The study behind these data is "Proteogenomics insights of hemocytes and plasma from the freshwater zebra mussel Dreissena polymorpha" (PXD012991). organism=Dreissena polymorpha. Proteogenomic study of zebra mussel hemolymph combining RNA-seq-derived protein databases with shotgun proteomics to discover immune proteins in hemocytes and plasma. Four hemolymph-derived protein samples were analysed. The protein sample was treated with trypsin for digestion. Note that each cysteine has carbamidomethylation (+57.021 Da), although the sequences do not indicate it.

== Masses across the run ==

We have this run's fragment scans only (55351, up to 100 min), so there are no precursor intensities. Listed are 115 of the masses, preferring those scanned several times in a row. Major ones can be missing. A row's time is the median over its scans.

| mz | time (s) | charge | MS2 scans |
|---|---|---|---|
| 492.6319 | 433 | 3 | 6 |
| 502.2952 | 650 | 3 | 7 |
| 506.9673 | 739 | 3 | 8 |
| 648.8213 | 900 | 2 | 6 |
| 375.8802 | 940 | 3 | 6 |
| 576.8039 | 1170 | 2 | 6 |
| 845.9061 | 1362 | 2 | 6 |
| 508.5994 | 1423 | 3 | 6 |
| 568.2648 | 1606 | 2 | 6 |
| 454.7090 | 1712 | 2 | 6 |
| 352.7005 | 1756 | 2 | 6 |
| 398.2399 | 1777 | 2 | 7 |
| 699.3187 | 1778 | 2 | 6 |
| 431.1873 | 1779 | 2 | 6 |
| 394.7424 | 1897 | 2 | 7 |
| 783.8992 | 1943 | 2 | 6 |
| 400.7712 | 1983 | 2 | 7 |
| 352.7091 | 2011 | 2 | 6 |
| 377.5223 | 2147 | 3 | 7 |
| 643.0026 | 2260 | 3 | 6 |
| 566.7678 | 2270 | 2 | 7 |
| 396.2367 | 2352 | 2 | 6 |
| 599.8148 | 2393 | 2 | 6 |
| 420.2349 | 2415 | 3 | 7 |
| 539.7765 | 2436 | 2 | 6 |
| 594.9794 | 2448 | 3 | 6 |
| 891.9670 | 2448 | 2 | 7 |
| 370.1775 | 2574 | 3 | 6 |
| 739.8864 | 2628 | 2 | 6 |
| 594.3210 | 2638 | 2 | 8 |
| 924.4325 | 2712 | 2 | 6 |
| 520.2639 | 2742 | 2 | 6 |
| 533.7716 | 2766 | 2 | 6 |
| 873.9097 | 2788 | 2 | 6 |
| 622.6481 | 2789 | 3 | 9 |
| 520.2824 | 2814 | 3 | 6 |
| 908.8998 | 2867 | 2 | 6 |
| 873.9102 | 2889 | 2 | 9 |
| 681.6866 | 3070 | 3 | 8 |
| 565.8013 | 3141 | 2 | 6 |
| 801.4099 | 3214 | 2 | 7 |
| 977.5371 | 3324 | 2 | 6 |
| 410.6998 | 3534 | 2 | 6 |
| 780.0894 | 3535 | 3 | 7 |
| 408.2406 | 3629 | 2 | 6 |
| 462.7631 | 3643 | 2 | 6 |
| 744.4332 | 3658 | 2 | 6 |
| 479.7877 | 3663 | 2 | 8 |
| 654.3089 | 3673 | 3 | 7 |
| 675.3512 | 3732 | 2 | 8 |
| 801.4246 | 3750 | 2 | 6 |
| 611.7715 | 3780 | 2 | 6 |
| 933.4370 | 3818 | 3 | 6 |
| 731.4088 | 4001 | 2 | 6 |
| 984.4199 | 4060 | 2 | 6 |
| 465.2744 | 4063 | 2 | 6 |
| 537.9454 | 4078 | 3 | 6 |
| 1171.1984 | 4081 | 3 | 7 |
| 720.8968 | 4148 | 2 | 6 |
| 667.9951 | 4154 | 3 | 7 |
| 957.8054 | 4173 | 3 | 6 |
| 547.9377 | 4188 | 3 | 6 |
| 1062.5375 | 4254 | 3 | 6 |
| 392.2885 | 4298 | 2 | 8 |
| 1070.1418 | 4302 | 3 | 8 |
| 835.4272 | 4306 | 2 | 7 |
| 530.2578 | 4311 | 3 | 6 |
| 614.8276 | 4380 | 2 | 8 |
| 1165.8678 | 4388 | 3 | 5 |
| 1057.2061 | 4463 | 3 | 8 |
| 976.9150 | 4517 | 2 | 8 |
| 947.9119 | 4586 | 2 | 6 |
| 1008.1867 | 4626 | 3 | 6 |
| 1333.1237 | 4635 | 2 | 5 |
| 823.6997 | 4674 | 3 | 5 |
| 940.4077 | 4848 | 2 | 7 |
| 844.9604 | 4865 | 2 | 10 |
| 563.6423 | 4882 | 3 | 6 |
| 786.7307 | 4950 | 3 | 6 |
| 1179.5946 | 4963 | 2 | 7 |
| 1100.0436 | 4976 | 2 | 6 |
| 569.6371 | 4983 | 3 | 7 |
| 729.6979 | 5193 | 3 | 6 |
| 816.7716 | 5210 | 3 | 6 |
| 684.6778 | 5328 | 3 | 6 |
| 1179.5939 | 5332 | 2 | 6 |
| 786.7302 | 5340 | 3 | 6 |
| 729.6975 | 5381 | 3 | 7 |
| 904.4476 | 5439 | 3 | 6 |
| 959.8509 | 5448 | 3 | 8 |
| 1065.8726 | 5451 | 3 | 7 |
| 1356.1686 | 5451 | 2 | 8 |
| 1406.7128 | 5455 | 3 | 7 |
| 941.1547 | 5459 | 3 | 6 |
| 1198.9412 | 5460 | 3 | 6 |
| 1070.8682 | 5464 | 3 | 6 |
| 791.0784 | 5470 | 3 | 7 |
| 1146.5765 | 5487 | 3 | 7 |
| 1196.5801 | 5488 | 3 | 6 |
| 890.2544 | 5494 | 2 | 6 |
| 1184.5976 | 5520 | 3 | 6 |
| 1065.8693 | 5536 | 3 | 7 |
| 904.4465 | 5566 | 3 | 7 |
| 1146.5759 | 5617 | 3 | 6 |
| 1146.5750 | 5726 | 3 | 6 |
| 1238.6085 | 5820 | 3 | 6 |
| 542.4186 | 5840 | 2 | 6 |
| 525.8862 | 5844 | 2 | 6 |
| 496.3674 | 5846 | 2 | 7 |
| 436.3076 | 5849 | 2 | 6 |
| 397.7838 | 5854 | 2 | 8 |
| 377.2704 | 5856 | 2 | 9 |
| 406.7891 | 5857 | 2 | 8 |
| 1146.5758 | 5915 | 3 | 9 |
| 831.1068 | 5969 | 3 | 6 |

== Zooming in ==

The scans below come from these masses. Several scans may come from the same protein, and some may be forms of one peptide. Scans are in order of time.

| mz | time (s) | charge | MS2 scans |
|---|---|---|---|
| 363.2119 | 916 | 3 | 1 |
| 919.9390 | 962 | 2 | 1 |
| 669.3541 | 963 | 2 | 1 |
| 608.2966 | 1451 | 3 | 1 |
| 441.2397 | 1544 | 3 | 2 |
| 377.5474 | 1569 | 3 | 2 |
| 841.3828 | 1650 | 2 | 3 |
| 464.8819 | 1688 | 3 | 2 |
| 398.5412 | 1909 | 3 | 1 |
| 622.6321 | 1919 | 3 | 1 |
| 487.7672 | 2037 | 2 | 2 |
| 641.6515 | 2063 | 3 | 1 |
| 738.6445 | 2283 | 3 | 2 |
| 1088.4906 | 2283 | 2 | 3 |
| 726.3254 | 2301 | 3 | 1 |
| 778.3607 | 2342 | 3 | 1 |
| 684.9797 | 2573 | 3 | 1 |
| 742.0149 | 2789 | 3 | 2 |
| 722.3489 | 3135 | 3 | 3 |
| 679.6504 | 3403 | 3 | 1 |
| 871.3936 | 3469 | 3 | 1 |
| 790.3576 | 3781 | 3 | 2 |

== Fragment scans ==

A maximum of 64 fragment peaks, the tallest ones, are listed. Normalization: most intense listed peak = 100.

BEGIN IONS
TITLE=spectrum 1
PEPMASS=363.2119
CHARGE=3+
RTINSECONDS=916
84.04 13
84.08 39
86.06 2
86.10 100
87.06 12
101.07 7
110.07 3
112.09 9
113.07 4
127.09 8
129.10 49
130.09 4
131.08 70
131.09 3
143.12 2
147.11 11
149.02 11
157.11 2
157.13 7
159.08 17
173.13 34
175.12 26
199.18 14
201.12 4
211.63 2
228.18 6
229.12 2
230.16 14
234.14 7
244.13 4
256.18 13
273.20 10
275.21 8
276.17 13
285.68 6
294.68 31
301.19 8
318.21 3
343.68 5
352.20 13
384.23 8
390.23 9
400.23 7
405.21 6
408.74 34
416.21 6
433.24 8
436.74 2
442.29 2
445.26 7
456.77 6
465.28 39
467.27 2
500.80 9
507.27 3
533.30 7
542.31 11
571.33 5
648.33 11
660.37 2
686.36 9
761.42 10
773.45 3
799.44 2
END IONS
Fragment matches:
- 86.10: L/I immonium
- 131.08: a2+
- 465.28: y7++
- 84.08: K-NH3 immonium
- 408.74: y6++
- 294.68: y4++
- 175.12: y1+
- 159.08: b2+
- 230.16: y3++
- 84.04: E-H2O immonium
- 352.20: y5++
- 500.80: y8++
- 686.36: y5-NH3+
- 112.09: R-NH3 immonium
- 400.23: y6-NH3++
- 285.68: y4-H2O++
- 456.77: y7-NH3++
- 343.68: y5-NH3++
- 571.33: y4-NH3+
- 799.44: y6-NH3+
- 157.11: y1-H2O+
- 229.12: internal LD
- 442.29: y3-NH3+
Candidate peptides: {"SALLDEKRR": 0.99}
Protein: Myosin motor domain-containing protein (DPMN_026642, A0A9D4RDQ0)
Likely co-fragmented peptide: SLKLDKETR, charge 3, m/z 363.88; its peaks: b2+ 201.12, y2+ 276.17, y3+ 405.21, y4+ 533.30, y5+ 648.33, y6+ 761.42

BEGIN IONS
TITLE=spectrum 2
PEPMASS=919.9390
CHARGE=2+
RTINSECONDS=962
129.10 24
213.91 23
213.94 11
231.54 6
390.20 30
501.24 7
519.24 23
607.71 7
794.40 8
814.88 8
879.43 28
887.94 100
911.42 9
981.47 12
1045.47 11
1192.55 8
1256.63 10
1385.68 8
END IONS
Fragment matches:
- 887.94: p-CH4SO++
- 390.20: y3+
- 129.10: y1-H2O+
- 519.24: y4+
- 981.47: b9-CH4SO+
- 1045.47: b9+
- 1256.63: b11-CH4SO+
- 911.42: p-NH3++
- 794.40: y6+
- 1385.68: b12-CH4SO+
- 1192.55: b10+
- 501.24: y4-H2O+
Candidate peptides: {"LARDEM(+15.99)QGQFKENEK": 0.90}
Protein: Myosin motor domain-containing protein (DPMN_026642, A0A9D4RDQ0)

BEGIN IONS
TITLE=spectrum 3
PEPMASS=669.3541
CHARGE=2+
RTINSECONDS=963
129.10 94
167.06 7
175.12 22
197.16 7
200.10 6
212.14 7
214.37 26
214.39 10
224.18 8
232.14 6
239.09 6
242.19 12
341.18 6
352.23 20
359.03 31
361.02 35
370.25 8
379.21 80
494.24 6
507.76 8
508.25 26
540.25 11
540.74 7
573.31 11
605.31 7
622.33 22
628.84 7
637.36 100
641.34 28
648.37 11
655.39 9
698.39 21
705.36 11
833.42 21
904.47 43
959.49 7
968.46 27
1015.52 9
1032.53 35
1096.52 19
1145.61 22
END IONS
Fragment matches:
- 637.36: p-CH4SO++
- 379.21: y3+
- 904.47: y8-CH4SO+
- 968.46: y8+
- 622.33: y5+
- 1145.61: y10-CH4SO+
- 175.12: y1+
- 833.42: y7-CH4SO+
- 352.23: b3-H2O+
- 1096.52: y9+
- 242.19: b2+
- 573.31: y10-CH4SO++
- 705.36: y6-CH4SO+
- 540.25: y9-NH3++
- 224.18: b2-H2O+
- 370.25: b3+
- 605.31: y10++
- 959.49: b8+
- 494.24: y4+
- 232.14: y2+
Candidate peptides: {"KLQAQM(+15.99)KDFGR": 0.99}
Protein: Myosin motor domain-containing protein (DPMN_026642, A0A9D4RDQ0)

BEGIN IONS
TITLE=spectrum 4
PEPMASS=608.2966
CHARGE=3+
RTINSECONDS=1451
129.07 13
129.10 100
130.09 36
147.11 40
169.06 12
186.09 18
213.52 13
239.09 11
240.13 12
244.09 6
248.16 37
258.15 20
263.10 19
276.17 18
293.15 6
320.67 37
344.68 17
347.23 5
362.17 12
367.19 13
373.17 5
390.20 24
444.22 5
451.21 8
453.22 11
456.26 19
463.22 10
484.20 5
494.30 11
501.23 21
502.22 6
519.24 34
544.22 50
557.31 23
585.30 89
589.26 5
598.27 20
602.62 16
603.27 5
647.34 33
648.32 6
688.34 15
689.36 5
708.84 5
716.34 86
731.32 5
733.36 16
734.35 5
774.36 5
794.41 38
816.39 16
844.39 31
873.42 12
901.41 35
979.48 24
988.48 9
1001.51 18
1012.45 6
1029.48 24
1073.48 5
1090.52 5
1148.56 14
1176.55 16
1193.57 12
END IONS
Relative to scan 2, this peptide measures about 16.00 Da lighter. The peaks in common include scan 2's y3+, y4+ and y6+. Moved by the same mass: that scan's b9+ to 1029.48, b10+ to 1176.55.
Fragment matches:
- 129.10: y1-H2O+
- 585.30: b5+
- 716.34: b6+
- 147.11: y1+
- 794.41: y6+
- 130.09: y1-NH3+
- 901.41: b8+
- 519.24: y4+
- 647.34: y5+
- 844.39: b7+
- 979.48: y8+
- 1029.48: b9+
- 390.20: y3+
- 557.31: a5+
- 501.23: y4-H2O+
- 258.15: y2-H2O+
- 456.26: b4+
- 186.09: internal QG
- 276.17: internal FK
- 1176.55: b10+
- 602.62: p-NH3+++
- 688.34: a6+
- 1148.56: a10+
- 453.22: y7-NH3++
- 451.21: b8++
- 293.15: b5++
- 244.09: internal EN
- 1012.45: b9-NH3+
- 373.17: y3-NH3+
- 1090.52: y9-NH3+
- 774.36: b13++
- 708.84: b12-NH3++
Candidate peptides: {"LARDEMQGQFKENEK": 0.99}
Protein: Myosin motor domain-containing protein (DPMN_026642, A0A9D4RDQ0)

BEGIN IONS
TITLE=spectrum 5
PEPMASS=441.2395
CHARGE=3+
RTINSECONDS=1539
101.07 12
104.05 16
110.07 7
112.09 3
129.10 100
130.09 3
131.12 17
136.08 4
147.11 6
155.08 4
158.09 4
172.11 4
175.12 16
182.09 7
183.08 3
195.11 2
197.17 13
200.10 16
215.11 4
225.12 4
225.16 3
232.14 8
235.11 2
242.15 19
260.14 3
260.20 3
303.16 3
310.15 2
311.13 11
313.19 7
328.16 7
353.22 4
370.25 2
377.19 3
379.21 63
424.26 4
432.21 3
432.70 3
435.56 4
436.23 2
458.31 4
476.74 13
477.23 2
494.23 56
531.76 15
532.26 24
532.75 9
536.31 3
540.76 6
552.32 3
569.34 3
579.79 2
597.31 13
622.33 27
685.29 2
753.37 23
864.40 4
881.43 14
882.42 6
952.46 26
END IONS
Compared with scan 3, this peptide measures about 16.00 Da lighter. Recurring here: scan 3's b3+, y1+, y2+, y3+, y4+ and y5+. Moved by the same mass, divided by the ion's charge: that scan's y8+ to 952.46, y10++ to 597.31.
Fragment matches:
- 379.21: y3+
- 494.23: y4+
- 622.33: y5+
- 952.46: y8+
- 532.26: y9-NH3++
- 753.37: y6+
- 242.15: internal LQ
- 175.12: y1+
- 104.05: M immonium
- 200.10: internal QA
- 531.76: y9-H2O++
- 881.43: y7+
- 597.31: y10++
- 476.74: y8++
- 101.07: Q immonium
- 232.14: y2+
- 328.16: internal QAQ
- 313.19: internal LQA
- 540.76: y9++
- 864.40: y7-NH3+
- 215.11: y2-NH3+
- 353.22: b3-NH3+
- 424.26: b4-NH3+
- 158.09: y1-NH3+
- 435.56: p-NH3+++
- 172.11: internal QA-CO
- 432.70: y7-NH3++
- 303.16: y5-NH3++
- 260.14: internal MK
- 552.32: b5-NH3+
- 432.21: y7-H2O++
- 569.34: b5+
- 225.16: b2-NH3+
- 112.09: R-NH3 immonium
- 377.19: y6++
- 370.25: b3+
Candidate peptides: {"KLQAQMKDFGR": 0.99}
Protein: Myosin motor domain-containing protein (DPMN_026642, A0A9D4RDQ0)

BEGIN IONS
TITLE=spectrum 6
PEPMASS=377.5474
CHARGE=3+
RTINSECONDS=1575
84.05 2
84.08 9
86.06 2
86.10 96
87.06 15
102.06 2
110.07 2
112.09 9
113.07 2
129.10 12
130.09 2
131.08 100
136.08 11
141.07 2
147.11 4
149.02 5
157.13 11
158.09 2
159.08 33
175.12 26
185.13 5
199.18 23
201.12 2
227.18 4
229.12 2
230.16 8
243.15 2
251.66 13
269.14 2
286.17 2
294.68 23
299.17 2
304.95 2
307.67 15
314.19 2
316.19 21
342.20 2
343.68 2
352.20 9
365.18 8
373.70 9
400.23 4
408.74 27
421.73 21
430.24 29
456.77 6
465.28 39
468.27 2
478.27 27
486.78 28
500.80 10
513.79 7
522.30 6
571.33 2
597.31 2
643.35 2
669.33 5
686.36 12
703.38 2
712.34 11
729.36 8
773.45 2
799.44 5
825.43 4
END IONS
Fragment matches:
- 86.10: L/I immonium
- 465.28: y7++
- 408.74: y6++
- 175.12: y1+
- 294.68: y4++
- 686.36: y5-NH3+
- 500.80: y8++
- 352.20: y5++
- 84.08: K-NH3 immonium
- 112.09: R-NH3 immonium
- 230.16: y3++
- 456.77: y7-NH3++
- 799.44: y6-NH3+
- 400.23: y6-NH3++
- 343.68: y5-NH3++
- 84.05: E-H2O immonium
- 286.17: y4-NH3++
- 571.33: y4-NH3+
- 342.20: internal LLD
- 102.06: E immonium
- 158.09: y1-NH3+
- 314.19: y2-NH3+
Candidate peptides: {"(+43.01)-SALLDEKRR": 0.25, "SALLDEK(+43.01)RR": 0.20}
Localization is not certain.
Protein: Myosin motor domain-containing protein (DPMN_026642, A0A9D4RDQ0), if the peptide is right

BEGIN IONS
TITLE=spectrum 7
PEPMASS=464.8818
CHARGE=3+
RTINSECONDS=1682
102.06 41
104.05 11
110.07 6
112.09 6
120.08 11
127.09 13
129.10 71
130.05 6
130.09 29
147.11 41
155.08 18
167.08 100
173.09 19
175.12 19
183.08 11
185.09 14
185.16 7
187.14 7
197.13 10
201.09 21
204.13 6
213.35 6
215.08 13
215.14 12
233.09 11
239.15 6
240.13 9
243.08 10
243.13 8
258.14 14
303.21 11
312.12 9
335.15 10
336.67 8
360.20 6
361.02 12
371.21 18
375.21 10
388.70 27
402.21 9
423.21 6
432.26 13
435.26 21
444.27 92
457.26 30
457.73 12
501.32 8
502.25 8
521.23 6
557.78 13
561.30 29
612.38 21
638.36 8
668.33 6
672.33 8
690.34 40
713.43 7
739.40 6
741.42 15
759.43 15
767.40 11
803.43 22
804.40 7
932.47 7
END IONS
Fragment matches:
- 129.10: y1-H2O+
- 102.06: a1+
- 147.11: y1+
- 690.34: y5+
- 130.09: y1-NH3+
- 561.30: y4+
- 803.43: y6+
- 432.26: y3+
- 557.78: y9-H2O++
- 457.73: y7-H2O++
- 303.21: y2+
- 233.09: a2+
- 104.05: M immonium
- 243.08: b2-H2O+
- 402.21: y6++
- 336.67: y5-H2O++
- 672.33: y5-H2O+
- 502.25: y8++
- 932.47: y7+
- 112.09: R-NH3 immonium
Candidate peptides: {"EMEAELEEERK": 0.99}
Protein: Myosin motor domain-containing protein (DPMN_026642, A0A9D4RDQ0)

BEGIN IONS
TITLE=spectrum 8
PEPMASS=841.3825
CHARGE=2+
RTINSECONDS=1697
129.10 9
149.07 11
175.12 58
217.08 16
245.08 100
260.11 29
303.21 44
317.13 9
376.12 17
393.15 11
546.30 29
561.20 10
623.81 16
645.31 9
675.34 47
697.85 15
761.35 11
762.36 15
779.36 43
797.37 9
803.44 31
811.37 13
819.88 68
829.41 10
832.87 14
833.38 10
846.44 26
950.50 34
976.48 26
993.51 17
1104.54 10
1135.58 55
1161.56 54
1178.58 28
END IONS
Fragment matches:
- 245.08: b2+
- 175.12: y1+
- 1161.56: y9-NH3+
- 675.34: y5+
- 303.21: y2+
- 260.11: internal MQ
- 546.30: y4+
- 1178.58: y9+
- 846.44: y6+
- 976.48: y7-NH3+
- 376.12: b3+
- 993.51: y7+
- 217.08: a2+
- 832.87: p-NH3++
- 1104.54: y8-NH3+
- 561.20: b5+
- 829.41: y6-NH3+
- 317.13: internal MQG
- 645.31: y10-NH3++
Candidate peptides: {"DEMQGQFK(+43.01)ENEKR": 0.90}
Protein: Myosin motor domain-containing protein (DPMN_026642, A0A9D4RDQ0)

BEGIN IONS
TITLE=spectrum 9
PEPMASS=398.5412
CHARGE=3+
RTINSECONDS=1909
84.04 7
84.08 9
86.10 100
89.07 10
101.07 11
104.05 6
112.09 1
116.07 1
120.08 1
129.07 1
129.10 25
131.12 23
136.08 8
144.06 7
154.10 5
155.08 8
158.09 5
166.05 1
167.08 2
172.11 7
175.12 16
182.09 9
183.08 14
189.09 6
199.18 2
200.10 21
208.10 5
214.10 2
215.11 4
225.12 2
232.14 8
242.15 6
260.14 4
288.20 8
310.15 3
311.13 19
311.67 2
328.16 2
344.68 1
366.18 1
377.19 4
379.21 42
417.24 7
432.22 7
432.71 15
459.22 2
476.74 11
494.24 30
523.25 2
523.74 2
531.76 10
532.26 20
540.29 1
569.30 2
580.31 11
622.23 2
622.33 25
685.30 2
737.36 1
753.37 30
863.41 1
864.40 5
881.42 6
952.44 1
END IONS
Relative to scan 5, the neutral mass is about 128.09 Da lighter. Recurring here: that scan's y2+, y3+, y4+, y5+, y6+, y6++, y7+ and y8++. Shifted by that mass: scan 5's b3+ to 242.15 (b2+ here).
Fragment matches:
- 86.10: L/I immonium
- 379.21: y3+
- 753.37: y6+
- 494.24: y4+
- 622.33: y5+
- 200.10: internal QA
- 532.26: y9-NH3++
- 175.12: y1+
- 432.71: y7-NH3++
- 101.07: Q immonium
- 476.74: y8++
- 531.76: y9-H2O++
- 84.08: K-NH3 immonium
- 232.14: y2+
- 84.04: Q-NH3 immonium
- 172.11: internal QA-CO
- 432.22: y7-H2O++
- 104.05: M immonium
- 242.15: b2+
- 881.42: y7+
- 864.40: y7-NH3+
- 158.09: y1-NH3+
- 215.11: y2-NH3+
- 377.19: y6++
- 260.14: internal MK
- 225.12: b2-NH3+
- 328.16: internal QAQ
- 311.67: y5++
- 120.08: F immonium
- 863.41: y7-H2O+
- 112.09: R-NH3 immonium
Candidate peptides: {"LQAQMKDFGR": 0.99}
Protein: Myosin motor domain-containing protein (DPMN_026642, A0A9D4RDQ0)

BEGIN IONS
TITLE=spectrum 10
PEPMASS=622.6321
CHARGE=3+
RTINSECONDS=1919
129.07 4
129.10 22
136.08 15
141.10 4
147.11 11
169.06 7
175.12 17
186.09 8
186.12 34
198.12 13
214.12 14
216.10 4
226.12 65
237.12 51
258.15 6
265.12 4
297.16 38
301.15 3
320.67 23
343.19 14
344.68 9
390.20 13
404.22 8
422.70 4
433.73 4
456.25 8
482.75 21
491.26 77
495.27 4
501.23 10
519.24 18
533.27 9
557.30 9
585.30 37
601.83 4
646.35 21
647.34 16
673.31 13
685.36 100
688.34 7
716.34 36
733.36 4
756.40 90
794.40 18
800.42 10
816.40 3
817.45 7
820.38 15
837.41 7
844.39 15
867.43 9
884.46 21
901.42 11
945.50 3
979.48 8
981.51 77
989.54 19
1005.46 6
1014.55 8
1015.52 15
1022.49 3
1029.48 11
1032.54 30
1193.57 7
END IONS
Against scan 4, this peptide measures about 43.01 Da heavier. Recurring here: scan 4's b5+, b6+, b7+, b8+, b9+, y1+, y3+ and y4+. Moved by the same mass: scan 4's y6+ to 837.41, y8+ to 1022.49.
Fragment matches:
- 585.30: b5+
- 716.34: b6+
- 129.10: y1-H2O+
- 519.24: y4+
- 844.39: b7+
- 820.38: y6-NH3+
- 390.20: y3+
- 673.31: y5-NH3+
- 901.42: b8+
- 1029.48: b9+
- 147.11: y1+
- 501.23: y4-H2O+
- 557.30: a5+
- 456.25: b4+
- 688.34: a6+
- 837.41: y6+
- 1005.46: y8-NH3+
- 258.15: y2-H2O+
- 422.70: b7++
- 816.40: a7+
- 1022.49: y8+
Candidate peptides: {"LARDEMQGQFK(+43.01)ENEK": 0.85}
Protein: Myosin motor domain-containing protein (DPMN_026642, A0A9D4RDQ0)

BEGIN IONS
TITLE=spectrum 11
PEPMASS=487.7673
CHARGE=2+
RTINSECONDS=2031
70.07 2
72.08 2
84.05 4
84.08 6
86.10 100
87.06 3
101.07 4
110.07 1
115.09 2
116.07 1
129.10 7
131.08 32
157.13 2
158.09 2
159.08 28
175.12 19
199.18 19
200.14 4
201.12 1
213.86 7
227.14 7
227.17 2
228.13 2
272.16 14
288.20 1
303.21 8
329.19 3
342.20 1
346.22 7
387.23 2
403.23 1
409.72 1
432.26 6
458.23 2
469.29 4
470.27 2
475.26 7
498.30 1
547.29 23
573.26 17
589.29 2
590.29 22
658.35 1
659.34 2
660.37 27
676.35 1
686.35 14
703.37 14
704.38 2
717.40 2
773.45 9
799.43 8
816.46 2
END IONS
Fragment matches:
- 86.10: L/I immonium
- 131.08: a2+
- 159.08: b2+
- 590.29: y4+
- 199.18: internal LL-CO
- 175.12: y1+
- 573.26: y4-NH3+
- 703.37: y5+
- 272.16: b3+
- 686.35: y5-NH3+
- 799.43: y6-NH3+
- 346.22: y2+
- 475.26: y3+
- 84.05: E-H2O immonium
- 329.19: y2-NH3+
- 158.09: y1-NH3+
- 227.17: internal LL
- 458.23: y3-NH3+
- 816.46: y6+
Candidate peptides: {"SALLDEK(+43.01)R": 0.90}
Protein: Myosin motor domain-containing protein (DPMN_026642, A0A9D4RDQ0)

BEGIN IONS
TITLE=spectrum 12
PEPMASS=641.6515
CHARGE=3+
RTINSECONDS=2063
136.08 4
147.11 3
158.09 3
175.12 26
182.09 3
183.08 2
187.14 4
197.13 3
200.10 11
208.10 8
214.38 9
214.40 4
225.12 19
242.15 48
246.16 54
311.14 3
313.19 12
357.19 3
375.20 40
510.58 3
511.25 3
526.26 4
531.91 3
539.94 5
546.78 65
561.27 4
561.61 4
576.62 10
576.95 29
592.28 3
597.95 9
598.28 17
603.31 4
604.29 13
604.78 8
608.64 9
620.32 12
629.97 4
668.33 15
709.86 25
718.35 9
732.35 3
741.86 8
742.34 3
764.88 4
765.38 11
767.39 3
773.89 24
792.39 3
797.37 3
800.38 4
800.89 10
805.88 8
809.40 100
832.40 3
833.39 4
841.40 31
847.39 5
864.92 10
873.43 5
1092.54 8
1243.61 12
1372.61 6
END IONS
Compared with scan 9, the neutral mass is about 729.33 Da heavier. Recurring here: scan 9's b2+ and y1+. Shifted by that mass, divided by the ion's charge: scan 9's y6++ to 741.86 (y12++ here), y8++ to 841.40 (y14++ here).
Fragment matches:
- 809.40: y14-CH4SO++
- 546.78: y9++
- 246.16: y2+
- 242.15: b2+
- 375.20: y3+
- 841.40: y14++
- 175.12: y1+
- 709.86: y12-CH4SO++
- 773.89: y13-CH4SO++
- 225.12: b2-NH3+
- 668.33: y11++
- 604.29: y10++
- 620.32: p-CH4SO+++
- 313.19: b3+
- 200.10: internal QA
- 805.88: y13++
- 1092.54: y9+
- 741.86: y12++
- 561.61: y14+++ iso1
- 603.31: y5+
- 561.27: y14+++
- 797.37: y13-NH3++
- 732.35: y6+
- 832.40: y14-H2O++
- 357.19: y3-H2O+
- 158.09: y1-NH3+
Candidate peptides: {"LQAQM(+15.99)KDFGRELDEAR": 0.99}
Protein: Myosin motor domain-containing protein (DPMN_026642, A0A9D4RDQ0)

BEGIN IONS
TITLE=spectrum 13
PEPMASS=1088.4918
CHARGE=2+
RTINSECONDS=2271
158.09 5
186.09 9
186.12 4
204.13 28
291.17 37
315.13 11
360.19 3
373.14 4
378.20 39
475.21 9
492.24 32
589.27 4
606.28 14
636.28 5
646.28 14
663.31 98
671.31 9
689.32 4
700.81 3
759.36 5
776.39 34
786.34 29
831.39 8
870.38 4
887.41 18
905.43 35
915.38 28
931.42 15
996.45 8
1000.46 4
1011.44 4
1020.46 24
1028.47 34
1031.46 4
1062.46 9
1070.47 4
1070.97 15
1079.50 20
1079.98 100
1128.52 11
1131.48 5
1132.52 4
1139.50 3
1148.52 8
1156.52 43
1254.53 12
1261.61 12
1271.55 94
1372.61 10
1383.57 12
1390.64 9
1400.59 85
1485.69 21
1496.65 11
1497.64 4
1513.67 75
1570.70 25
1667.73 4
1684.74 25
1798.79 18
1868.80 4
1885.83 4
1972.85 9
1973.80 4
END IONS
Fragment matches:
- 1079.98: p-NH3++
- 663.31: y7+
- 1271.55: b11+
- 1400.59: b12+
- 1513.67: b13+
- 1156.52: b10+
- 378.20: y4+
- 291.17: y3+
- 905.43: y9+
- 1028.47: b9+
- 776.39: y8+
- 492.24: y5+
- 786.34: b7+
- 204.13: y2+
- 915.38: b8+
- 1684.74: b15+
- 1570.70: b14+
- 1020.46: y10+
- 1485.69: a13+
- 1798.79: b16+
- 931.42: y17++
- 646.28: y7-NH3+
- 606.28: y6+
- 1383.57: b12-NH3+
- 1254.53: b11-NH3+
- 1261.61: y12+
- 1496.65: b13-NH3+
- 315.13: b3+
- 1128.52: a10+
- 1372.61: a12+
- 1390.64: y13+
- 186.09: b2+
- 1972.85: b18+
- 475.21: y5-NH3+
- 671.31: b6+
- 1148.52: y11+
- 831.39: y15++
- 759.36: y8-NH3+
- 1131.48: y11-NH3+
- 158.09: a2+
- 636.28: b11++
- 1868.80: b17-NH3+
- 1885.83: b17+
- 1031.46: y19++
- 589.27: y6-NH3+
- 1667.73: b15-NH3+
- 186.12: y2-H2O+
- 373.14: internal GNNS
- 1011.44: b9-NH3+
- 700.81: b12++
- 1139.50: b10-NH3+
- 360.19: y4-H2O+
Candidate peptides: {"NAEAERDELQDEIGNNSSGK": 0.99}
Protein: Myosin motor domain-containing protein (DPMN_026642, A0A9D4RDQ0)

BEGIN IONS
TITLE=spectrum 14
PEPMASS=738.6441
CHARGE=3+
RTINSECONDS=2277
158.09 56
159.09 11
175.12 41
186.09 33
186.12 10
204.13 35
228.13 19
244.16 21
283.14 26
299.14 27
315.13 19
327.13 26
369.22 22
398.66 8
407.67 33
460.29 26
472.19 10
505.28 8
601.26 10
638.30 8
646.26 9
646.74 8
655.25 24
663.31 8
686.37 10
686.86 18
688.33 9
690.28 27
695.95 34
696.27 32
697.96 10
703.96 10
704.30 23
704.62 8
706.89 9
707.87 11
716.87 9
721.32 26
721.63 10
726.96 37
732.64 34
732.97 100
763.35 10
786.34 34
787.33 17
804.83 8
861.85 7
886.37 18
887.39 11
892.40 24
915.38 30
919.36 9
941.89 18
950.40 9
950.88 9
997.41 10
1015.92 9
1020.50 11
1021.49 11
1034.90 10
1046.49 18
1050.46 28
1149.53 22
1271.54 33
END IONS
Relative to scan 13, the neutral mass is about 37.94 Da heavier. Shared peaks include scan 13's b2+, b3+, b7+, b8+, b11+, y2+ and y7+. Shifted by that mass, divided by the ion's charge: that scan's y17++ to 950.40.
Fragment matches:
- 732.97: p-NH3+++
- 158.09: a2+
- 204.13: y2+
- 786.34: b7+
- 732.64: p-H2O+++
- 1271.54: b11+
- 186.09: b2+
- 915.38: b8+
- 1050.46: y19++
- 315.13: b3+
- 941.89: y17-NH3++
- 472.19: y9++
- 186.12: y2-H2O+
- 950.40: y17++
- 804.83: b14++
- 663.31: y7+
- 861.85: b15++
Candidate peptides: {"NAEAERDELQDEIGNNSSGK, carrying a calcium ion in place of two protons (+37.947 Da) at an undetermined site": 0.90}
Protein: Myosin motor domain-containing protein (DPMN_026642, A0A9D4RDQ0)

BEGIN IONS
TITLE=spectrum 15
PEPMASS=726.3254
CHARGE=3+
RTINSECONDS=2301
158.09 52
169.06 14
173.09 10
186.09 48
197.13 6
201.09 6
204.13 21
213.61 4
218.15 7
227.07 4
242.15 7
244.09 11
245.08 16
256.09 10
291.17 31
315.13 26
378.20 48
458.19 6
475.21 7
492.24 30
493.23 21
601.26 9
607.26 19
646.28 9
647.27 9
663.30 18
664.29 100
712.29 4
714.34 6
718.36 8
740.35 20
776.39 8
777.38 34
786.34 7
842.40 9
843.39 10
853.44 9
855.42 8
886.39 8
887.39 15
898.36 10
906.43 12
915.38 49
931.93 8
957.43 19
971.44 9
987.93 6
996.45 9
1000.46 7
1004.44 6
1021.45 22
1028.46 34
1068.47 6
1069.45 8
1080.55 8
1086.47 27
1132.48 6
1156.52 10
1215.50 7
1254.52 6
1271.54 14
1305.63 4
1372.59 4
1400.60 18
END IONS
Relative to scan 13, this peptide measures about 0.99 Da heavier. Recurring here: that scan's b8+, b9+, b10+, b11+, b12+, y2+, y3+ and y4+. Shifted by that mass: scan 13's y5+ to 493.23, y6+ to 607.26, y7+ to 664.29, y8+ to 777.38, y9+ to 906.43.
Fragment matches:
- 664.29: y7+
- 158.09: a2+
- 915.38: b8+
- 378.20: y4+
- 186.09: b2+
- 777.38: y8+
- 1028.46: b9+
- 291.17: y3+
- 315.13: b3+
- 1021.45: y10+
- 493.23: y5+
- 204.13: y2+
- 607.26: y6+
- 1400.60: b12+
- 245.08: internal DE
- 887.39: y16-H2O++
- 1271.54: b11+
- 169.06: b2-NH3+
- 906.43: y9+
- 244.09: internal QD
- 1156.52: b10+
- 173.09: internal AE-CO
- 898.36: b8-NH3+
- 647.27: y7-NH3+
- 646.28: y7-H2O+
- 996.45: y18++
- 931.93: y17++
- 1000.46: a9+
- 786.34: b7+
- 475.21: y5-H2O+
- 242.15: internal LQ
- 1254.52: b11-NH3+
- 987.93: y18-NH3++
- 1132.48: y11-NH3+
- 458.19: b8++
- 201.09: internal AE
- 1372.59: a12+
- 227.07: internal DE-H2O
Candidate peptides: {"NAEAERDELQDEIGNN(+0.98)SSGK": 0.60, "NAEAERDELQDEIGN(+0.98)NSSGK": 0.35}
Localization is not certain.
Protein: Myosin motor domain-containing protein (DPMN_026642, A0A9D4RDQ0)

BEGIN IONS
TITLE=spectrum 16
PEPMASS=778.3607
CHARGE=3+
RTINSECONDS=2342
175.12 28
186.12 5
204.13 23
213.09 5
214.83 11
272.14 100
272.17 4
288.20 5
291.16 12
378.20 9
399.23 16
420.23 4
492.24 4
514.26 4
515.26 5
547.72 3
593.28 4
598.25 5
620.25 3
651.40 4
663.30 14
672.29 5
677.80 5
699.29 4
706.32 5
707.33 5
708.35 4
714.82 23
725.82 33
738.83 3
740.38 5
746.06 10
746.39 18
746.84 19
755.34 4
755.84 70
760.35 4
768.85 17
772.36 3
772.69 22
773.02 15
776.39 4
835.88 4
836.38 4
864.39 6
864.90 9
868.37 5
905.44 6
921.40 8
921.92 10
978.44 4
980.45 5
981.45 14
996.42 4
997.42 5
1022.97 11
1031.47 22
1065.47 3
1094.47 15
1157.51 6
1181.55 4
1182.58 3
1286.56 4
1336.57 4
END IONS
Against scan 13, the neutral mass is about 157.09 Da heavier. Recurring here: that scan's y2+, y3+, y4+, y5+, y7+, y8+, y9+ and y19++. Shifted by that mass, divided by the ion's charge: scan 13's b11++ to 714.82 (b12++ here).
Fragment matches:
- 272.14: b2+
- 714.82: b12++
- 204.13: y2+
- 1031.47: y19++
- 772.69: p-NH3+++
- 663.30: y7+
- 291.16: y3+
- 1022.97: y19-NH3++
- 378.20: y4+
- 864.90: b15++ iso1
- 921.40: b16++
- 864.39: b15++
- 905.44: y9+
- 186.12: y2-H2O+
- 672.29: b6+
- 706.32: b12-NH3++
- 593.28: b10++
- 836.38: b14++ iso1
- 978.44: b17++
- 776.39: y8+
- 514.26: internal RDEL
- 492.24: y5+
- 835.88: b14++
- 1065.47: b19++
- 772.36: p-H2O+++
Candidate peptides: {"RN(+0.98)AEAERDELQDEIGNNSSGK": 0.99}
Protein: Myosin motor domain-containing protein (DPMN_026642, A0A9D4RDQ0)

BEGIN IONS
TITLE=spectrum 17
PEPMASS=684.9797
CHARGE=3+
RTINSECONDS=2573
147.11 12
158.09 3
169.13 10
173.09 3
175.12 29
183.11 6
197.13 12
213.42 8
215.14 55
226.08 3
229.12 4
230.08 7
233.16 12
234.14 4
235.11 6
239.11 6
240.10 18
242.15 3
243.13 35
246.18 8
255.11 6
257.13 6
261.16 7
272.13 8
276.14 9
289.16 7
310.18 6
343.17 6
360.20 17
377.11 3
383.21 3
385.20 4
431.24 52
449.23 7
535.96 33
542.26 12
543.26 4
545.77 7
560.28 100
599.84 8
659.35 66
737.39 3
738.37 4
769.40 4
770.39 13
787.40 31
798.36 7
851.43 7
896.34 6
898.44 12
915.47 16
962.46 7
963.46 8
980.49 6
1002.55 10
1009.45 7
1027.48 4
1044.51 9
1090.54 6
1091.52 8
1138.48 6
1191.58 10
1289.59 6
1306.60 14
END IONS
Fragment matches:
- 560.28: y5+
- 659.35: y6+
- 215.14: a2+
- 431.24: y4+
- 243.13: b2+
- 787.40: y7+
- 175.12: y1+
- 360.20: y3+
- 915.47: y8+
- 1306.60: y11+
- 770.39: y7-NH3+
- 542.26: y5-H2O+
- 898.44: y8-NH3+
- 1191.58: y10+
- 1044.51: y9+
- 276.14: internal M(+15.99)K
- 272.13: y2-NH3+
- 289.16: y2+
- 449.23: y8-H2O++
- 230.08: internal ND
- 798.36: b7-CH4SO+
- 1138.48: b9+
- 257.13: internal QQ
- 343.17: y3-NH3+
- 385.20: y7-H2O++
- 229.12: internal VE
- 1027.48: y9-NH3+
- 769.40: y7-H2O+
- 543.26: y5-NH3+
- 158.09: y1-NH3+
- 377.11: internal NDM(+15.99)
Candidate peptides: {"LENDM(+15.99)KDFEQQVEAANR": 0.99}
Protein: Myosin motor domain-containing protein (DPMN_026642, A0A9D4RDQ0)

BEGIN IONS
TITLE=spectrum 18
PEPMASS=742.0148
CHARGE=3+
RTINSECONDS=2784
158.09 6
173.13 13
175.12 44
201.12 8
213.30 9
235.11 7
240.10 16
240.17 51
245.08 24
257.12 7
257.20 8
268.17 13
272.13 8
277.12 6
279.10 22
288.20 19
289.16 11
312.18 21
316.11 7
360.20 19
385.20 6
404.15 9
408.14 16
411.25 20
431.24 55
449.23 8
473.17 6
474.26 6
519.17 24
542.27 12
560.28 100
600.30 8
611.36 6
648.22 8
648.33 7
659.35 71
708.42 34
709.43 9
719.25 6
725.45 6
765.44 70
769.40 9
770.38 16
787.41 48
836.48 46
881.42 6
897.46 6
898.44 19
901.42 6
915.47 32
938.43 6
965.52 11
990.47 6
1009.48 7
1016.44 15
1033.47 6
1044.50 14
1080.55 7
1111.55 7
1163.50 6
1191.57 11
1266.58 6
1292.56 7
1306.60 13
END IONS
Against scan 17, the neutral mass is about 171.11 Da heavier. Shared peaks include that scan's y4+, y5+, y6+, y7+, y8+, y9+, y10+ and y11+.
Fragment matches:
- 560.28: y5+
- 659.35: y6+
- 431.24: y4+
- 787.41: y7+
- 175.12: y1+
- 915.47: y8+
- 360.20: y3+
- 898.44: y8-NH3+
- 770.38: y7-NH3+
- 1016.44: b8-NH3+
- 1044.50: y9+
- 1306.60: y11+
- 542.27: y5-H2O+
- 1191.57: y10+
- 289.16: y2+
- 769.40: y7-H2O+
- 272.13: y2-NH3+
- 449.23: y8-H2O++
- 600.30: b5+
- 257.12: internal QQ
- 1292.56: b10-NH3+
- 897.46: y8-H2O+
- 158.09: y1-NH3+
- 277.12: internal FE
- 1163.50: b9-NH3+
- 1033.47: b8+
- 385.20: y7-H2O++
Candidate peptides: {"KLENDM(+15.99)K(+43.01)DFEQQVEAANR": 0.80, "K(+43.01)LENDM(+15.99)KDFEQQVEAANR": 0.05}
Localization is not certain.
Protein: Myosin motor domain-containing protein (DPMN_026642, A0A9D4RDQ0)

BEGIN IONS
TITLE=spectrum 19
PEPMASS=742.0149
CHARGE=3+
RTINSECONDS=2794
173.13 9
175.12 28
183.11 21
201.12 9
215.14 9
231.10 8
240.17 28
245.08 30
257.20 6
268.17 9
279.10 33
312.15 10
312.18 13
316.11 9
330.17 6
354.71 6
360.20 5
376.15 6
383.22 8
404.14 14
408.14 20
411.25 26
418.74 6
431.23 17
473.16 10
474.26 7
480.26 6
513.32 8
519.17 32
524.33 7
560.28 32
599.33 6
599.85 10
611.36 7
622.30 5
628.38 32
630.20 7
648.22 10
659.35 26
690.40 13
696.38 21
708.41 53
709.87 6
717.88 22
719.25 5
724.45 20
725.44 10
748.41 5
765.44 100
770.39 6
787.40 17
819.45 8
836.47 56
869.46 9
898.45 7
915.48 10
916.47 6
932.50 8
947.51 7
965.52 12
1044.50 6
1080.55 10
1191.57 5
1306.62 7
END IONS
Relative to scan 17, this peptide measures about 171.11 Da heavier. Shared peaks include scan 17's y4+, y5+, y6+, y7+, y8+, y9+, y10+ and y11+.
Fragment matches:
- 560.28: y5+
- 175.12: y1+
- 659.35: y6+
- 431.23: y4+
- 787.40: y7+
- 915.48: y8+
- 268.17: b2-NH3+
- 1306.62: y11+
- 770.39: y7-NH3+
- 1044.50: y9+
- 257.20: a2+
- 360.20: y3+
- 1191.57: y10+
Candidate peptides: {"K(+43.01)LENDM(+15.99)KDFEQQVEAANR": 0.50, "KLENDM(+15.99)K(+43.01)DFEQQVEAANR": 0.35, "(+43.01)-KLENDM(+15.99)KDFEQQVEAANR": 0.05}
Localization is not certain.
Protein: Myosin motor domain-containing protein (DPMN_026642, A0A9D4RDQ0)

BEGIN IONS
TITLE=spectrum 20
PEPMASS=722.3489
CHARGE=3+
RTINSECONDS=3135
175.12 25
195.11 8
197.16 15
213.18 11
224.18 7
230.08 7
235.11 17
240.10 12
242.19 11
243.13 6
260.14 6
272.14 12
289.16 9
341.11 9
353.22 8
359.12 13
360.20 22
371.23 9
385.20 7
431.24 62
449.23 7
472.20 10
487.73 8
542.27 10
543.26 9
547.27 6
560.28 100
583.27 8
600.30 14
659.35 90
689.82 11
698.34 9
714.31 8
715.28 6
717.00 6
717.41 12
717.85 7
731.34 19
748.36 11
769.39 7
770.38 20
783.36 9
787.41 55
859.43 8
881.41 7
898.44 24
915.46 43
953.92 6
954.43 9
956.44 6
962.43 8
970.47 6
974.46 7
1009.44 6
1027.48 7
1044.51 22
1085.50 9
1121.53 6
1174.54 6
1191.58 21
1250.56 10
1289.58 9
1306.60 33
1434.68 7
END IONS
Relative to scan 17, this peptide measures about 112.11 Da heavier. Recurring here: that scan's y4+, y5+, y6+, y7+, y8+, y9+, y10+ and y11+. Shifted by that mass: that scan's b9+ to 1250.56 (b10+ here).
Fragment matches:
- 560.28: y5+
- 659.35: y6+
- 431.24: y4+
- 787.41: y7+
- 915.46: y8+
- 1306.60: y11+
- 175.12: y1+
- 898.44: y8-NH3+
- 360.20: y3+
- 1044.51: y9+
- 1191.58: y10+
- 770.38: y7-NH3+
- 731.34: b6+
- 600.30: b5+
- 359.12: internal END
- 272.14: y2-NH3+
- 242.19: b2+
- 689.82: b11++
- 1250.56: b10+
- 542.27: y5-H2O+
- 1289.58: y11-NH3+
- 289.16: y2+
- 783.36: y13++
- 341.11: internal END-H2O
- 371.23: b3+
- 543.26: y5-NH3+
- 714.31: b6-NH3+
- 487.73: b8++
- 353.22: b3-H2O+
- 859.43: b7+
- 583.27: b5-NH3+
- 962.43: y16++
- 1434.68: y12+
- 449.23: y8-H2O++
- 224.18: b2-H2O+
- 974.46: b8+
- 385.20: y7-H2O++
- 769.39: y7-H2O+
- 1027.48: y9-NH3+
- 230.08: internal ND
- 717.85: y12++
- 1174.54: y10-NH3+
- 1121.53: b9+
- 956.44: b8-H2O+
- 953.92: y16-NH3++
- 260.14: internal MK
- 243.13: internal LE
Candidate peptides: {"KLENDMKDFEQQVEAANR": 0.99}
Protein: Myosin motor domain-containing protein (DPMN_026642, A0A9D4RDQ0)

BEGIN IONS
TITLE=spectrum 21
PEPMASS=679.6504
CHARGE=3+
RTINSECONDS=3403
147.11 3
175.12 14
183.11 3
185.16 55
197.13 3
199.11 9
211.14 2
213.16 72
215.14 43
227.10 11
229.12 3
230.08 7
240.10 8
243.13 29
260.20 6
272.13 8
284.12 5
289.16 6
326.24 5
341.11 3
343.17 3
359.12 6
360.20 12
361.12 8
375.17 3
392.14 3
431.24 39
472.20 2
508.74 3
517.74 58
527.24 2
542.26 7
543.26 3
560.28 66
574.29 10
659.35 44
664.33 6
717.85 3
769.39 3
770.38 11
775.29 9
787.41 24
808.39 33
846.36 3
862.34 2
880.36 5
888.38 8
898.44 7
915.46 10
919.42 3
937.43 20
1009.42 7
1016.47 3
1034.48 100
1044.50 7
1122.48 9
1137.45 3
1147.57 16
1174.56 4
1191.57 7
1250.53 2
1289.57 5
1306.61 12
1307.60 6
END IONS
Compared with scan 17, this peptide measures about 15.99 Da lighter. The peaks in common include that scan's y4+, y5+, y6+, y7+, y8+, y9+, y10+ and y11+. Shifted by that mass: that scan's b9+ to 1122.48.
Fragment matches:
- 560.28: y5+
- 659.35: y6+
- 215.14: a2+
- 431.24: y4+
- 243.13: b2+
- 787.41: y7+
- 175.12: y1+
- 1306.61: y11+
- 360.20: y3+
- 770.38: y7-NH3+
- 915.46: y8+
- 1122.48: b9+
- 272.13: y2-NH3+
- 361.12: internal NDM
- 1044.50: y9+
- 1191.57: y10+
- 898.44: y8-NH3+
- 542.26: y5-H2O+
- 230.08: internal ND
- 289.16: y2+
- 359.12: internal END
- 1289.57: y11-NH3+
- 1174.56: y10-NH3+
- 375.17: internal DMK
- 543.26: y5-NH3+
- 769.39: y7-H2O+
- 341.11: internal END-H2O
- 229.12: internal VE
- 392.14: internal DFE
- 717.85: y12++
- 846.36: b7+
- 343.17: y3-NH3+
- 472.20: b4+
- 1250.53: b10+
Candidate peptides: {"LENDMKDFEQQVEAANR": 0.99}
Protein: Myosin motor domain-containing protein (DPMN_026642, A0A9D4RDQ0)

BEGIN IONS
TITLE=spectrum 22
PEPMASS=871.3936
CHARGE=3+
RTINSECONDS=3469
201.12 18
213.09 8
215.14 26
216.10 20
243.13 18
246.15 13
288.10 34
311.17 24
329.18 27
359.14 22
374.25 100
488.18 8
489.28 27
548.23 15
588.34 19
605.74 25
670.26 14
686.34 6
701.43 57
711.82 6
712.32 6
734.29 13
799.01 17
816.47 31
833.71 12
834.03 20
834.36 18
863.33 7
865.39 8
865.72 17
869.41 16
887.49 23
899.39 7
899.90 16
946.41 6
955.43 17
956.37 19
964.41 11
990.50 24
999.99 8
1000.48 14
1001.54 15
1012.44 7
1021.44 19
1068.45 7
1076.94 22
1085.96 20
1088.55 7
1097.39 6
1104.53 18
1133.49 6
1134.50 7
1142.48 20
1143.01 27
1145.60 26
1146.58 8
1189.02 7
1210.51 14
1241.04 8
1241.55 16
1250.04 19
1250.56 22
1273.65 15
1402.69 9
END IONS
Fragment matches:
- 374.25: y3+
- 701.43: y6+
- 816.47: y7+
- 489.28: y4+
- 329.18: b3+
- 1145.60: y11+
- 215.14: internal LE-CO
- 311.17: b3-H2O+
- 887.49: y8+
- 1076.94: y19-H2O++
- 1085.96: y19++
- 216.10: internal SQ
- 1142.48: y20++
- 1021.44: y18++
- 1250.04: y22++
- 588.34: y5+
- 834.36: y15-NH3++
- 201.12: b2+
- 243.13: internal LE
- 865.72: p-NH3+++
- 1241.55: y22-NH3++
- 1001.54: y9+
- 1273.65: y12+
- 1210.51: b22-H2O++
- 246.15: y2+
- 1402.69: y13+
- 1241.04: y22-H2O++
- 865.39: p-H2O+++
- 1012.44: y18-H2O++
- 899.39: y16++
- 1133.49: y20-H2O++
- 686.34: b6+
Candidate peptides: {"ISQLEDELEDEQGSNADLVDKAR plus a calcium ion in place of two protons (+37.947 Da), site not determined": 0.90}
Protein: Myosin motor domain-containing protein (DPMN_026642, A0A9D4RDQ0)

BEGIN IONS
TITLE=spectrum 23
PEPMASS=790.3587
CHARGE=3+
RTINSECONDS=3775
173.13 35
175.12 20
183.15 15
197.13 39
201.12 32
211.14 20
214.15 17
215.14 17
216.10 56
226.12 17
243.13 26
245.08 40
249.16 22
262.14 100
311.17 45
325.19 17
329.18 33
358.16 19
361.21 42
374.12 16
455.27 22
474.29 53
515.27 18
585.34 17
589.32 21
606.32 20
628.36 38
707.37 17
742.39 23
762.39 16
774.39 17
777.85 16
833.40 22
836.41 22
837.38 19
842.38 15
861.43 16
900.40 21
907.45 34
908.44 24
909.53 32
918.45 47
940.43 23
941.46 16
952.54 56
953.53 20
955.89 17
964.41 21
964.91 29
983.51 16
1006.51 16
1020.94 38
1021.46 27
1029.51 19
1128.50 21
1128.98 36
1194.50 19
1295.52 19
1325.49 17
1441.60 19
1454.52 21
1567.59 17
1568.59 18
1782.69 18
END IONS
Relative to scan 22, this peptide measures about 243.10 Da lighter. Recurring here: scan 22's b2+ and b3+. Shifted by that mass, divided by the ion's charge: that scan's y16++ to 777.85 (y14++ here), y19++ to 964.41 (y17++ here), y20++ to 1020.94 (y18++ here), y22++ to 1128.50 (y20++ here).
Fragment matches:
- 262.14: y2+
- 474.29: y4+
- 918.45: y9+
- 311.17: b3-H2O+
- 361.21: y3+
- 1020.94: y18++
- 173.13: a2+
- 329.18: b3+
- 201.12: b2+
- 964.91: y17++ iso1
- 964.41: y17++
- 589.32: y5+
- 1128.50: y20++
- 358.16: internal LED
- 1295.52: y12-NH3+
- 1441.60: y13+
- 1194.50: b10+
- 774.39: y7+
- 955.89: y17-NH3++
- 374.12: internal EDE
- 777.85: y14++
- 861.43: y8+
- 842.38: y15++
Candidate peptides: {"ISQLEDELEDEQGSNADLVDK and a sodium ion in place of a proton (+21.982 Da), position not fixed by the fragments": 0.90}
Protein: Myosin motor domain-containing protein (DPMN_026642, A0A9D4RDQ0)

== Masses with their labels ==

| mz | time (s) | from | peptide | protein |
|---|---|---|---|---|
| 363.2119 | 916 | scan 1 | SALLDEKRR | Myosin motor domain-containing protein (A0A9D4RDQ0) |
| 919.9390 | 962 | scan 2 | LARDEM(+15.99)QGQFKENEK | Myosin motor domain-containing protein (A0A9D4RDQ0) |
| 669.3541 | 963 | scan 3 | KLQAQM(+15.99)KDFGR | Myosin motor domain-containing protein (A0A9D4RDQ0) |
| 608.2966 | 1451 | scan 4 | LARDEMQGQFKENEK | Myosin motor domain-containing protein (A0A9D4RDQ0) |
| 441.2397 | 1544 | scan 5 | KLQAQMKDFGR | Myosin motor domain-containing protein (A0A9D4RDQ0) |
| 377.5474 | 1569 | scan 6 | (+43.01)-SALLDEKRR (only a guess) | Myosin motor domain-containing protein (A0A9D4RDQ0), if the peptide is right |
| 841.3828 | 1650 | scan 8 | DEMQGQFK(+43.01)ENEKR | Myosin motor domain-containing protein (A0A9D4RDQ0) |
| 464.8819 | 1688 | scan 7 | EMEAELEEERK | Myosin motor domain-containing protein (A0A9D4RDQ0) |
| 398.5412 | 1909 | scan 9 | LQAQMKDFGR | Myosin motor domain-containing protein (A0A9D4RDQ0) |
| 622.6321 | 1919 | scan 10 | LARDEMQGQFK(+43.01)ENEK | Myosin motor domain-containing protein (A0A9D4RDQ0) |
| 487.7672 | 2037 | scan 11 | SALLDEK(+43.01)R | Myosin motor domain-containing protein (A0A9D4RDQ0) |
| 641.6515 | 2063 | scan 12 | LQAQM(+15.99)KDFGRELDEAR | Myosin motor domain-containing protein (A0A9D4RDQ0) |
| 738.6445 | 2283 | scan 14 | NAEAERDELQDEIGNNSSGK + a calcium ion in place of two protons (+37.947 Da) (site open) | Myosin motor domain-containing protein (A0A9D4RDQ0) |
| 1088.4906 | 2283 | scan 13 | NAEAERDELQDEIGNNSSGK | Myosin motor domain-containing protein (A0A9D4RDQ0) |
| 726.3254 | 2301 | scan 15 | NAEAERDELQDEIGNN(+0.98)SSGK (site uncertain) | Myosin motor domain-containing protein (A0A9D4RDQ0) |
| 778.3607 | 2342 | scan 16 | RN(+0.98)AEAERDELQDEIGNNSSGK | Myosin motor domain-containing protein (A0A9D4RDQ0) |
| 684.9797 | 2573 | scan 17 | LENDM(+15.99)KDFEQQVEAANR | Myosin motor domain-containing protein (A0A9D4RDQ0) |
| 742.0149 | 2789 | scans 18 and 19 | KLENDM(+15.99)K(+43.01)DFEQQVEAANR (site uncertain) | Myosin motor domain-containing protein (A0A9D4RDQ0) |
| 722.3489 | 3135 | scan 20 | KLENDMKDFEQQVEAANR | Myosin motor domain-containing protein (A0A9D4RDQ0) |
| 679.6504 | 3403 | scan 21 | LENDMKDFEQQVEAANR | Myosin motor domain-containing protein (A0A9D4RDQ0) |
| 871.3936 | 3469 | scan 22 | ISQLEDELEDEQGSNADLVDKAR with a calcium ion in place of two protons (+37.947 Da); the site is not settled | Myosin motor domain-containing protein (A0A9D4RDQ0) |
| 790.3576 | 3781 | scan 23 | ISQLEDELEDEQGSNADLVDK with a sodium ion in place of a proton (+21.982 Da); the site is not settled | Myosin motor domain-containing protein (A0A9D4RDQ0) |

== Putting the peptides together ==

- Scans 1, 2, 3, 4, 5, 7, 8, 9, 10, 11, 12, 13, 14, 15, 16, 17, 18, 19, 20, 21, 22 and 23: 14 peptides of Myosin motor domain-containing protein (DPMN_026642, A0A9D4RDQ0). These scans cover residues 1493-1503, 1514-1531, 1542-1574, 1597-1626 and 1631-1653 of its 1856 residues. Scan 6 may belong here too.